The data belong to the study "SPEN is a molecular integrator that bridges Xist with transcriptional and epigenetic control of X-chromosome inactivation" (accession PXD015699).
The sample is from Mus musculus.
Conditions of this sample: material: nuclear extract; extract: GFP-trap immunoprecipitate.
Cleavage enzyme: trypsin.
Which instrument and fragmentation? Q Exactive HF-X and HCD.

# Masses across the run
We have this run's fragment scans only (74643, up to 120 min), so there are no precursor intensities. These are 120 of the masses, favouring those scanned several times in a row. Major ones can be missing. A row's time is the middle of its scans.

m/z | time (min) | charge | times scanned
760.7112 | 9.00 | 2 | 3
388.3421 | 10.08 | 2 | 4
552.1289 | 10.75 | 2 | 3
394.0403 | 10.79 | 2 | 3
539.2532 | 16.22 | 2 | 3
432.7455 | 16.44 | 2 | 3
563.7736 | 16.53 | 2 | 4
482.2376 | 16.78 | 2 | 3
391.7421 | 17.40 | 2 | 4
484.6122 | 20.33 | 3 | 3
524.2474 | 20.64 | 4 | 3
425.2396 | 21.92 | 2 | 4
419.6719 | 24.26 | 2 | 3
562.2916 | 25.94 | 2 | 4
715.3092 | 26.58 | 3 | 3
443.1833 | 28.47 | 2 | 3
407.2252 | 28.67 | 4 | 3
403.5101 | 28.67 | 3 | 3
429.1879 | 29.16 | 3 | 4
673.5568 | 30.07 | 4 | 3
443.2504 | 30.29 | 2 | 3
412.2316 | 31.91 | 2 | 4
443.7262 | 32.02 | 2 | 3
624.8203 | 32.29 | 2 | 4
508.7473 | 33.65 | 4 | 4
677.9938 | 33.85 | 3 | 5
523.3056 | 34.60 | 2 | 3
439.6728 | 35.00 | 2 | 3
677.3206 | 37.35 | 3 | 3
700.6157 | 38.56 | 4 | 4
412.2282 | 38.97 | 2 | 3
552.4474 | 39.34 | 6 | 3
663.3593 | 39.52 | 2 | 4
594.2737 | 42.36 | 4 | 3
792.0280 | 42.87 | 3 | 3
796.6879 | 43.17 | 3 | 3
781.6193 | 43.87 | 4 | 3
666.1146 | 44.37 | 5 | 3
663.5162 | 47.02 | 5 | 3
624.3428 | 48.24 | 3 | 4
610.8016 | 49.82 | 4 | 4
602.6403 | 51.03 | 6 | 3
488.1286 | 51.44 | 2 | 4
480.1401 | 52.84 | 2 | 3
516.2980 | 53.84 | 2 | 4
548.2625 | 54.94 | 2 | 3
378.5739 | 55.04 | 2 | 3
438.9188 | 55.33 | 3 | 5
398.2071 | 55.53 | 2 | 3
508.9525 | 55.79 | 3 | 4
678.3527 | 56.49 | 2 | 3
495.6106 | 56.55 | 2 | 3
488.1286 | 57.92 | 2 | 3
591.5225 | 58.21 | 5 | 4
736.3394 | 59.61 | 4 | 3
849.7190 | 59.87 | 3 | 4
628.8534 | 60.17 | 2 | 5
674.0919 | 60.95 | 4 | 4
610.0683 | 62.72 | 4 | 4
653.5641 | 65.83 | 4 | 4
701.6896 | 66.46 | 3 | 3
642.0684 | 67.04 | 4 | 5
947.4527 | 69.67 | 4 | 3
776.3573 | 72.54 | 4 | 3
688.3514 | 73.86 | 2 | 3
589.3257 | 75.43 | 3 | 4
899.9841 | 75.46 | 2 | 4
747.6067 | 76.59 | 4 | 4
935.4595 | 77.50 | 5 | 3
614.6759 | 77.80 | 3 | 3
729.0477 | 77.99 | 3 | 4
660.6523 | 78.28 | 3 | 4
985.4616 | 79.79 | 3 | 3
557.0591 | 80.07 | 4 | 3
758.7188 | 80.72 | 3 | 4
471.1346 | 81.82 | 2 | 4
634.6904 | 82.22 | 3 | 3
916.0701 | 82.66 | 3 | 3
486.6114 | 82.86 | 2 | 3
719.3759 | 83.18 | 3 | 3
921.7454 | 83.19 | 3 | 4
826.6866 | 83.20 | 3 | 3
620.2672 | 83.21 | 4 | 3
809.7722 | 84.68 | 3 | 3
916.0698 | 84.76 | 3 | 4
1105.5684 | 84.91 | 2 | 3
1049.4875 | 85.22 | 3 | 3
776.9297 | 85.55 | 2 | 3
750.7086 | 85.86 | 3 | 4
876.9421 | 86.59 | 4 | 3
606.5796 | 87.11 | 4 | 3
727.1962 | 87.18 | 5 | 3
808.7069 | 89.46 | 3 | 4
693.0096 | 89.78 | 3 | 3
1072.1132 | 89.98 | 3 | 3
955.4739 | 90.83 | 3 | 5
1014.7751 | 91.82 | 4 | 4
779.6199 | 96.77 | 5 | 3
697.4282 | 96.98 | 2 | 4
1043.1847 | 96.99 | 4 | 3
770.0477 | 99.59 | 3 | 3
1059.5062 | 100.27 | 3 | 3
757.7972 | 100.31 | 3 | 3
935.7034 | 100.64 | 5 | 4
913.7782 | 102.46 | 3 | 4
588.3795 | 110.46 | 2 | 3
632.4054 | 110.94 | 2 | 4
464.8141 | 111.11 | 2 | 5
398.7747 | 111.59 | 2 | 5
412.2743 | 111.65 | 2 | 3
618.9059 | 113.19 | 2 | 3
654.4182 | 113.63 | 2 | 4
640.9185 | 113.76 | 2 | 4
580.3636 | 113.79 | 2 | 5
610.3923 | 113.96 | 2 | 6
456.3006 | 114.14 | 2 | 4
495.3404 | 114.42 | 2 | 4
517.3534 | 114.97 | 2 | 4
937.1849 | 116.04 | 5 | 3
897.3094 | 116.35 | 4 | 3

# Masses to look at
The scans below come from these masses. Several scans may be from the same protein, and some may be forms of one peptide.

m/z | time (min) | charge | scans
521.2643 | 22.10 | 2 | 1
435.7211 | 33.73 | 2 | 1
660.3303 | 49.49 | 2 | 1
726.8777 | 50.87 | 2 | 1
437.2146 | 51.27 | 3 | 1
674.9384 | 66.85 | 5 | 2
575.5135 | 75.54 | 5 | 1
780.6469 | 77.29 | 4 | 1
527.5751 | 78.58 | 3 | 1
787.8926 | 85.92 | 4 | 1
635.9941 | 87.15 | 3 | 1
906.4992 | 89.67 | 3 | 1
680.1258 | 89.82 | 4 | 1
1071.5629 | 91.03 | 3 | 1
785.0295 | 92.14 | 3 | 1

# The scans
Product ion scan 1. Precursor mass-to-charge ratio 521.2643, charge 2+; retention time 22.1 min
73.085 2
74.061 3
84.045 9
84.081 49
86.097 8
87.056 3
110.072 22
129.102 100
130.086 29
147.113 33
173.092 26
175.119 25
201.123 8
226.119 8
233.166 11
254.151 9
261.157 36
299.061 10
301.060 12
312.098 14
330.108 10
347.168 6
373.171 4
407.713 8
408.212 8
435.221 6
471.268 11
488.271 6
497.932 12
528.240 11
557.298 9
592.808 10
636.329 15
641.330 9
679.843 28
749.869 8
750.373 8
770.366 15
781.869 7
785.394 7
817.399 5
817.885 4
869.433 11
Peptide: ATVELHEDK
Posterior probability: 0.99
Fragment ions: 147.11 = y1, 528.24 = y4, 641.33 = y5, 770.37 = y6, 869.43 = y7, 435.22 = y7^2+, 173.09 = b2, 129.10 = y1-H2O, 130.09 = y1-NH3, 373.17 = y3-H2O, 254.15 = b3-H2O, 74.06 = immonium T, 84.05 = immonium E-H2O, 84.08 = immonium K-NH3, 86.10 = immonium L/I, 110.07 = immonium H

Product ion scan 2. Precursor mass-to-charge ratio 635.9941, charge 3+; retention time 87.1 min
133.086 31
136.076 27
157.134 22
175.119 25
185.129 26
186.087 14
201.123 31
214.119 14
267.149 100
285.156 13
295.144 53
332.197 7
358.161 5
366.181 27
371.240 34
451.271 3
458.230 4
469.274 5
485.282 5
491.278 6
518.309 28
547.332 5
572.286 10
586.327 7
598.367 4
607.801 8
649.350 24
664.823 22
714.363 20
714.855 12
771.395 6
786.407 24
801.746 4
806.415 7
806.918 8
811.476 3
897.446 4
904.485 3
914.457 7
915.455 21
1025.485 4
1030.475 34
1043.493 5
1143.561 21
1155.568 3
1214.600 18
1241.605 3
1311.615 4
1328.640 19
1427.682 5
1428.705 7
Peptide: FFALVNALDEHMFPVR
Posterior probability: 0.99
Fragment ions: 175.12 = y1, 371.24 = y3, 518.31 = y4, 649.35 = y5, 786.41 = y6, 915.46 = y7, 458.23 = y7^2+, 1030.48 = y8, 1143.56 = y9, 572.29 = y9^2+, 1214.60 = y10, 607.80 = y10^2+, 1328.64 = y11, 664.82 = y11^2+, 714.36 = y12^2+, 806.42 = y14^2+, 295.14 = b2, 366.18 = b3, 897.45 = y7-H2O, 1311.62 = y11-NH3, 267.15 = a2, 157.13 = int AL-CO, 185.13 = int AL, 186.09 = int NA, 214.12 = int VN, 285.16 = int VNA, 332.20 = int FAL, 358.16 = int LDE, 806.92 = y14^2+ M+1

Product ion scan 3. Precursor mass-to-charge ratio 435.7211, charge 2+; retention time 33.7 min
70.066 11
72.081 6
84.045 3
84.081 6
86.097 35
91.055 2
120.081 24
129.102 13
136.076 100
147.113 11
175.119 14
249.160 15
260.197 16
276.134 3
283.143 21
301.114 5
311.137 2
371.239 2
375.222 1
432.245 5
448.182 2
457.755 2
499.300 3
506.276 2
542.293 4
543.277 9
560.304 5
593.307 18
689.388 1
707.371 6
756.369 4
Peptide: YFQGDLK
Posterior probability: 0.99
Fragment ions: 147.11 = y1, 260.20 = y2, 375.22 = y3, 432.25 = y4, 560.30 = y5, 707.37 = y6, 311.14 = b2, 129.10 = y1-H2O, 542.29 = y5-H2O, 543.28 = y5-NH3, 283.14 = a2, 276.13 = int FQ, 301.11 = int QGD, 448.18 = int FQGD, 84.05 = immonium Q-NH3, 84.08 = immonium K-NH3, 86.10 = immonium L/I, 120.08 = immonium F, 136.08 = immonium Y

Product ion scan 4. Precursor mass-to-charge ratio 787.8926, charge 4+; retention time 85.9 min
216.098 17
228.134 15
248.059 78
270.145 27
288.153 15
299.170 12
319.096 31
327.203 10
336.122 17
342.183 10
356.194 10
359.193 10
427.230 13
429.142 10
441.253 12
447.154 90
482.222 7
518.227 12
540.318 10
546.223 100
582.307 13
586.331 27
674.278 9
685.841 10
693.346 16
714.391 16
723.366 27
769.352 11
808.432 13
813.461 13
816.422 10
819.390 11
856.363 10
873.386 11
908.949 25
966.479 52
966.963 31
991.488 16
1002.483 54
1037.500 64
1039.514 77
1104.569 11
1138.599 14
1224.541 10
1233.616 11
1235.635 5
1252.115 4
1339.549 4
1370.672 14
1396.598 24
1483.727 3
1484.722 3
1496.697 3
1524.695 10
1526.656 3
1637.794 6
Peptide: NTESDVNLVVPLMVIKGDHEFNDYMIR
Posterior probability: 0.90
Fragment ions: 582.31 = y4, 1224.54 = y9, 1396.60 = y11, 1524.70 = y12, 1637.79 = y13, 819.39 = y13^2+, 1039.51 = y17^2+, 693.35 = y17^3+, 216.10 = b2, 873.39 = b8, 856.36 = b8-NH3

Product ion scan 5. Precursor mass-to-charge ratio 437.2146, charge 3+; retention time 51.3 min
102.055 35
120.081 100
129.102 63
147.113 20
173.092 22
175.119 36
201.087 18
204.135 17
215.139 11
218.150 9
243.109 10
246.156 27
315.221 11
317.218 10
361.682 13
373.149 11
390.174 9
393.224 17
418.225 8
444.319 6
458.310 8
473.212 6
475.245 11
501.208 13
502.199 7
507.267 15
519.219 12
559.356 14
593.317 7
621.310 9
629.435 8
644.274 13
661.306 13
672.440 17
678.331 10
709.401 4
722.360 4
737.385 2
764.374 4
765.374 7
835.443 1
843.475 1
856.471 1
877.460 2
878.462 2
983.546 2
Peptide: QNFEIGNNFAR
Posterior probability: 0.99
Fragment ions: 175.12 = y1, 246.16 = y2, 393.22 = y3, 507.27 = y4, 621.31 = y5, 678.33 = y6, 243.11 = b2, 390.17 = b3, 519.22 = b4, 661.31 = y6-NH3, 373.15 = b3-NH3, 501.21 = b4-H2O, 102.06 = immonium E, 120.08 = immonium F

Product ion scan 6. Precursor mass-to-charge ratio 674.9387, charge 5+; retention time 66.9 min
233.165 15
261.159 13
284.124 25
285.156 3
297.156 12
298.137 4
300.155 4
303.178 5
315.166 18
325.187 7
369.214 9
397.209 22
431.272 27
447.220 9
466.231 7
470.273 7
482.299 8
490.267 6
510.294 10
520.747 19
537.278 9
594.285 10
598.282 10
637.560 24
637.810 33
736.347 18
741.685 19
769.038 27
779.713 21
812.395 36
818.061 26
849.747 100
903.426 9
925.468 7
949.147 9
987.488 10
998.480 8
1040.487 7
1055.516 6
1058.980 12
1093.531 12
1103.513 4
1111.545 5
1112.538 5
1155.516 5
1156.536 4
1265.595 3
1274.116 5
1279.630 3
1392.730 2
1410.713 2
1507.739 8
Peptide: NSLPDALLPNLLDRTPNEEIDHQNDDQRK
Posterior probability: 0.90
Fragment ions: 431.27 = y3, 903.43 = y7, 1040.49 = y8, 520.75 = y8^2+, 1155.52 = y9, 741.69 = y18^3+, 1274.12 = y21^2+, 849.75 = y21^3+, 315.17 = b3, 598.28 = b6, 1103.51 = y18-NH3^2+, 1265.60 = y21-NH3^2+, 297.16 = b3-H2O, 298.14 = b3-NH3, 284.12 = int PDA, 300.16 = int DAL, 325.19 = int LPN, 397.21 = int LPDA, 510.29 = int PDALL

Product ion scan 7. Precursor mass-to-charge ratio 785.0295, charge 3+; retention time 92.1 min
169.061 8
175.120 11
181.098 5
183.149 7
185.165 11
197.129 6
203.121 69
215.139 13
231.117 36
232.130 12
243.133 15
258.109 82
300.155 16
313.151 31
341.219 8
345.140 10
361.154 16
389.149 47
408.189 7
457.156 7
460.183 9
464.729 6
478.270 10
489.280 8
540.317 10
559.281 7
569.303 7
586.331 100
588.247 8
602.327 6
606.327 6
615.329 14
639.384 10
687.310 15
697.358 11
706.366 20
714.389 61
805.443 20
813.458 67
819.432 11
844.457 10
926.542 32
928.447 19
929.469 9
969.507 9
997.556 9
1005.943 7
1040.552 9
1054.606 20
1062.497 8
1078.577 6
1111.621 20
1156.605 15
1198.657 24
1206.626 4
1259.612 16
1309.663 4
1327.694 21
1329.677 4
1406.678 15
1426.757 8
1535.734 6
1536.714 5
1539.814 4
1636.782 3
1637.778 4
Peptide: MVIEDETEFCGEELLHSMLK
Posterior probability: 0.90
Fragment ions: 478.27 = y4, 615.33 = y5, 1156.61 = y10, 1259.61 = y11, 1406.68 = y12, 1535.73 = y13, 1636.78 = y14, 231.12 = b2, 203.12 = a2, 1637.78 = y14 M+1

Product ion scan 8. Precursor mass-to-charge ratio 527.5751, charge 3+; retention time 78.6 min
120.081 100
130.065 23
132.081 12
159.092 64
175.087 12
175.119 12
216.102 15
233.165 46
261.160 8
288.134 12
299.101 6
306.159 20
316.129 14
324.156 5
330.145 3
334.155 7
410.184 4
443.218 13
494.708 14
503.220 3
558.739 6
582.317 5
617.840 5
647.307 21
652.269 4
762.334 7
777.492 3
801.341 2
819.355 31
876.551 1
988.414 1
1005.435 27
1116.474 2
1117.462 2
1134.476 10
Peptide: LFWEWGDGFHMR
Posterior probability: 0.99
Fragment ions: 175.12 = y1, 306.16 = y2, 443.22 = y3, 647.31 = y5, 324.16 = y5^2+, 762.33 = y6, 819.36 = y7, 410.18 = y7^2+, 1005.44 = y8, 503.22 = y8^2+, 1134.48 = y9, 261.16 = b2, 801.34 = y7-H2O, 988.41 = y8-NH3, 494.71 = y8-NH3^2+, 1116.47 = y9-H2O, 558.74 = y9-H2O^2+, 652.27 = y10-NH3^2+, 233.17 = a2, 288.13 = int WE-CO, 316.13 = int WE, 334.16 = int FW, 120.08 = immonium F, 159.09 = immonium W

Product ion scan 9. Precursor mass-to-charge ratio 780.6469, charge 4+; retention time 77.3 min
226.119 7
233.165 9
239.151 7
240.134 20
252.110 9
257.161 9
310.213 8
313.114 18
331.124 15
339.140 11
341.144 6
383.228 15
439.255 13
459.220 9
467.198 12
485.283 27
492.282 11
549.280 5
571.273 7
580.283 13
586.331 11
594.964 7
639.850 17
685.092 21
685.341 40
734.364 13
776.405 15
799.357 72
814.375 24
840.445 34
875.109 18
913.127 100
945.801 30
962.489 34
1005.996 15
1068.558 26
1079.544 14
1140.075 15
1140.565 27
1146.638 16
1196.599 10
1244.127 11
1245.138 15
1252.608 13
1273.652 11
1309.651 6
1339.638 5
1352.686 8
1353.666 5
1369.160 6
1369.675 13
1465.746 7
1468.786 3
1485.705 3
Peptide: DSQKPQDPDKLSKEDVLSFIQSHNPLGP
Posterior probability: 0.90
Fragment ions: 383.23 = y4, 962.49 = y9, 1196.60 = y11, 331.12 = b3, 459.22 = b4, 799.36 = b7, 1252.61 = b11, 1339.64 = b12, 734.36 = b13^2+, 571.27 = b15^3+, 1006.00 = b18^2+, 1079.54 = b19^2+, 875.11 = b23^3+, 1369.16 = b24^2+, 913.13 = b24^3+, 1273.65 = y23-H2O^2+, 313.11 = b3-H2O, 1465.75 = b26-NH3^2+, 776.41 = parent-NH3^4+, 226.12 = int PQ, 252.11 = int HN, 257.16 = int QK, 339.14 = int SHN, 341.14 = int PQD, 467.20 = int QSHN

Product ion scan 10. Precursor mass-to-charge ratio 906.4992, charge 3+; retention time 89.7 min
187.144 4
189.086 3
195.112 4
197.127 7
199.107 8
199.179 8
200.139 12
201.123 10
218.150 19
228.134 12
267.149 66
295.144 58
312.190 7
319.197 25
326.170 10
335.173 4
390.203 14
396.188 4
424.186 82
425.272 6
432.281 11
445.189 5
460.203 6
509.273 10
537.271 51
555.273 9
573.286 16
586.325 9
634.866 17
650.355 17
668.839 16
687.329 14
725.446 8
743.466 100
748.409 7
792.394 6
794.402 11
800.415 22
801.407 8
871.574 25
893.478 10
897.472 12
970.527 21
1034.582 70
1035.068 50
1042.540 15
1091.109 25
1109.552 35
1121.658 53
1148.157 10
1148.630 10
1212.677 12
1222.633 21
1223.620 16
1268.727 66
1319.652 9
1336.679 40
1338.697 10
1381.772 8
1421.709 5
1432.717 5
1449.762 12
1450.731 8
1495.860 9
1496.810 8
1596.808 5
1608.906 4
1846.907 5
Peptide: FFELIKDTDINIFSYKPTLLTAK
Posterior probability: 0.99
Fragment ions: 218.15 = y2, 319.20 = y3, 432.28 = y4, 743.47 = y7, 1121.66 = y10, 1268.73 = y11, 634.87 = y11^2+, 1495.86 = y13, 970.53 = y17^2+, 1091.11 = y19^2+, 295.14 = b2, 424.19 = b3, 537.27 = b4, 650.36 = b5, 893.48 = b7, 1109.55 = b9, 555.27 = b9^2+, 1222.63 = b10, 1336.68 = b11, 668.84 = b11^2+, 1449.76 = b12, 1846.91 = b15, 200.14 = y2-H2O, 201.12 = y2-NH3, 1319.65 = b11-NH3, 267.15 = a2, 396.19 = a3, 509.27 = a4, 199.11 = int PT, 228.13 = int IN, 312.19 = int PTL, 390.20 = int FEL, 460.20 = int KDTD

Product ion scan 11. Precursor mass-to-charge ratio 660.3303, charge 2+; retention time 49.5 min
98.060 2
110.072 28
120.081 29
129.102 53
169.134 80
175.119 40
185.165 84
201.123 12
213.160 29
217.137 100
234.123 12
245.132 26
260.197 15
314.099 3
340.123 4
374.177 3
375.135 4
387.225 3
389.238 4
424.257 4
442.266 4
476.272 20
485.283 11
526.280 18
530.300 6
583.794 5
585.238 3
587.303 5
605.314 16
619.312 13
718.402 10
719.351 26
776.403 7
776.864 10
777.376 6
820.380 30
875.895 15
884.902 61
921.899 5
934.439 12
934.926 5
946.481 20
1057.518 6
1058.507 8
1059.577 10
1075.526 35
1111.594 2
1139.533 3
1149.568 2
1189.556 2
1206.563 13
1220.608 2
Peptide: IMENNLESELK
Posterior probability: 0.99
Fragment ions: 260.20 = y2, 389.24 = y3, 476.27 = y4, 605.31 = y5, 718.40 = y6, 946.48 = y8, 1075.53 = y9, 1206.56 = y10, 245.13 = b2, 374.18 = b3, 129.10 = y1-H2O, 587.30 = y5-H2O, 1057.52 = y9-H2O, 1058.51 = y9-NH3, 585.24 = b5-NH3, 217.14 = a2, 375.14 = int MEN

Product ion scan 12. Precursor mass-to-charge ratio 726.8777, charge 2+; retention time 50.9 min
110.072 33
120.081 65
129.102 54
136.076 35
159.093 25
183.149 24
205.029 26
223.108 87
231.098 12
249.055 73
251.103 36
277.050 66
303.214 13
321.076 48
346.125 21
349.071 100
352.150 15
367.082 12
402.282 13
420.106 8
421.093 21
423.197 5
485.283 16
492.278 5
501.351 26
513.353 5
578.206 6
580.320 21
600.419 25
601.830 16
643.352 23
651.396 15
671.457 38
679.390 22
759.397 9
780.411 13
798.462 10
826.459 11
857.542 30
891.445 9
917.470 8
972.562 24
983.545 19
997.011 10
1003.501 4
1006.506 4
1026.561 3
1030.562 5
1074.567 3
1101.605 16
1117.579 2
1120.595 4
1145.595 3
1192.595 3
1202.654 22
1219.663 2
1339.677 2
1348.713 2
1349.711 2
Peptide: SYTEDWAVVVRK
Posterior probability: 0.99
Fragment ions: 303.21 = y2, 402.28 = y3, 501.35 = y4, 600.42 = y5, 671.46 = y6, 857.54 = y7, 972.56 = y8, 1101.61 = y9, 1202.65 = y10, 601.83 = y10^2+, 251.10 = b2, 352.15 = b3, 129.10 = y1-H2O, 578.21 = b5-H2O, 223.11 = a2, 346.13 = int TED, 136.08 = immonium Y, 159.09 = immonium W

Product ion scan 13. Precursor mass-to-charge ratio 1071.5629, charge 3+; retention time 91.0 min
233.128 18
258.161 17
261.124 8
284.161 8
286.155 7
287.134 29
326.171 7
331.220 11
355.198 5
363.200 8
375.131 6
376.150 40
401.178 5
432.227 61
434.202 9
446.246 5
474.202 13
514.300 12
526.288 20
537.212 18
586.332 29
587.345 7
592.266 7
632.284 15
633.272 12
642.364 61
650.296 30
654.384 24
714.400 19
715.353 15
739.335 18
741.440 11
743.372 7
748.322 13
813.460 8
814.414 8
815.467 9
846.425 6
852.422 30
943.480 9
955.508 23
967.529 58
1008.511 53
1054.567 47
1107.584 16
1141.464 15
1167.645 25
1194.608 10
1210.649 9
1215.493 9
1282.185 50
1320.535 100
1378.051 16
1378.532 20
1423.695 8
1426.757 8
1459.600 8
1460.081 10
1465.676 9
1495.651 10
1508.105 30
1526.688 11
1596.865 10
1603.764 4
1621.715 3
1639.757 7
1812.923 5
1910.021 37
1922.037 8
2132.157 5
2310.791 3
Peptide: TGQFCLPVSLEKPPQAYSVLSPEVPLPGMK
Posterior probability: 0.90
Fragment ions: 432.23 = y4, 642.36 = y6, 741.44 = y7, 967.53 = y9, 1054.57 = y10, 1167.65 = y11, 1910.02 = y18, 955.51 = y18^2+, 1282.19 = y24^2+, 287.13 = b3, 434.20 = b4, 537.21 = b5, 650.30 = b6, 846.43 = b8, 261.12 = y2-NH3, 632.28 = b6-H2O, 633.27 = b6-NH3, 284.16 = int PVS, 326.17 = int PEV, 355.20 = int EKP, 526.29 = int PVSLE, 654.38 = int PVSLEK
Further peaks fit a co-eluting peptide: WVDYSDKYGLGYQLCDNSVGVLFNDSTR, charge 3, m/z 1072.16; its peaks: 286.16 = b2, 363.20 = y3, 592.27 = y5, 739.34 = y6, 852.42 = y7, 1008.51 = y9, 1107.58 = y10, 1194.61 = y11, 1526.69 = y14

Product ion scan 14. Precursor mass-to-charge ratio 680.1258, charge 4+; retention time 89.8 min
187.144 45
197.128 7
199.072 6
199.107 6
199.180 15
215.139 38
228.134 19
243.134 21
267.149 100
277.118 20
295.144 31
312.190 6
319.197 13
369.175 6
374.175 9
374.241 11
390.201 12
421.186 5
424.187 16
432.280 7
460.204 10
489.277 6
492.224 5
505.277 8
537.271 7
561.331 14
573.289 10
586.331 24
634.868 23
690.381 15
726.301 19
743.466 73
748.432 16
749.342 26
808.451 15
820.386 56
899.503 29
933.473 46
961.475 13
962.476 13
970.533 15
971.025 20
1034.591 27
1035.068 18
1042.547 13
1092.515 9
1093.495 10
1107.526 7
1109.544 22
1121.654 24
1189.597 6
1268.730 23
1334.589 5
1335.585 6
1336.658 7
Same neutral mass as scan 10, in a different charge state and at about the same time. Shared peaks include that scan's b9, y3, y4, y7, y10, y11, y11^2+ and y17^2+.
Peptide: FFELIKDTDINIFSYKPTLLTAK
Posterior probability: 0.99
Fragment ions: 319.20 = y3, 432.28 = y4, 743.47 = y7, 1121.65 = y10, 561.33 = y10^2+, 1268.73 = y11, 634.87 = y11^2+, 748.43 = y13^2+, 970.53 = y17^2+, 808.45 = y21^3+, 295.14 = b2, 424.19 = b3, 537.27 = b4, 1109.54 = b9, 1092.52 = b9-NH3, 267.15 = a2, 187.14 = int TL-CO, 197.13 = int TL-H2O, 199.11 = int PT, 215.14 = int TL, 228.13 = int IN, 243.13 = int EL, 277.12 = int FE, 312.19 = int PTL, 390.20 = int FEL, 460.20 = int KDTD
Further peaks fit a co-eluting peptide: FSWAQGTDTILADEMGLGK, charge 3, m/z 680.66; its peaks: 374.24 = y4, 421.19 = b3, 492.22 = b4, 505.28 = y5, 820.39 = y8, 933.47 = y9

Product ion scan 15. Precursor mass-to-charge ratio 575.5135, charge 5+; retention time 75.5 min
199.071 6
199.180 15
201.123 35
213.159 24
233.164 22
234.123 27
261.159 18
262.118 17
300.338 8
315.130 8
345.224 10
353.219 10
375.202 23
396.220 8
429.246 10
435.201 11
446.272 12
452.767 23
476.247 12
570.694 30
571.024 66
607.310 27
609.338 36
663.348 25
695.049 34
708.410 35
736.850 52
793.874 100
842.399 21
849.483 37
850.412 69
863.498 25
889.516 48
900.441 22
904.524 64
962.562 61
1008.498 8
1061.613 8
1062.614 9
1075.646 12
Peptide: ISAIHILDVLVLNGSDVREQHFNQR
Posterior probability: 0.90
Fragment ions: 607.31 = y9^2+, 736.85 = y12^2+, 793.87 = y13^2+, 850.41 = y14^2+, 201.12 = b2, 863.50 = b8, 962.56 = b9, 1075.65 = b10

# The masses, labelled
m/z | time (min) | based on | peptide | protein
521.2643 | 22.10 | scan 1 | ATVELHEDK | Pdk3
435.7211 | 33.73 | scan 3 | YFQGDLK | Pdk3 (or a close relative)
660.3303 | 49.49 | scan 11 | IMENNLESELK | Dock7
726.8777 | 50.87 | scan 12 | SYTEDWAVVVRK | Dock7
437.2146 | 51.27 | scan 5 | QNFEIGNNFAR | Dock7
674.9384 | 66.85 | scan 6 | NSLPDALLPNLLDRTPNEEIDHQNDDQRK | Dock7
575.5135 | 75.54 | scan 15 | ISAIHILDVLVLNGSDVREQHFNQR | Cmtr1
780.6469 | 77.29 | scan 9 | DSQKPQDPDKLSKEDVLSFIQSHNPLGP | Cmtr1
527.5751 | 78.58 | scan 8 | LFWEWGDGFHMR | Cmtr1
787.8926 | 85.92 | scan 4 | NTESDVNLVVPLMVIKGDHEFNDYMIR | Cmtr1
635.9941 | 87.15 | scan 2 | FFALVNALDEHMFPVR | Dock7
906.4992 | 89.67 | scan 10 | FFELIKDTDINIFSYKPTLLTAK | Cmtr1
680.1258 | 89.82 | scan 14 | FFELIKDTDINIFSYKPTLLTAK | Cmtr1
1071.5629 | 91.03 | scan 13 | TGQFCLPVSLEKPPQAYSVLSPEVPLPGMK | Dock7
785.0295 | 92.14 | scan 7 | MVIEDETEFCGEELLHSMLK | Cmtr1

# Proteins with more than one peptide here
- Scans 1 and 3: 2 peptides of [Pyruvate dehydrogenase (acetyl-transferring)] kinase isozyme 3, mitochondrial (Pdk3, Q922H2). These scans cover residues 255-263 and 337-343 of its 415 residues. 1 of the peptides could also come from a close relative.
- Scans 2, 5, 6, 11, 12 and 13: 6 peptides of Dedicator of cytokinesis protein 7 (Dock7, Q8R1A4). These scans cover residues 119-130, 200-228, 682-711, 740-755, 761-771 and 1572-1582 of its 2130 residues.
- Scans 4, 7, 8, 9, 10, 14 and 15: 6 peptides of Cap-specific mRNA (nucleoside-2'-O-)-methyltransferase 1 (Cmtr1, Q9DBC3). These scans cover residues 181-200, 471-497, 557-579, 654-678 and 798-837 of its 837 residues.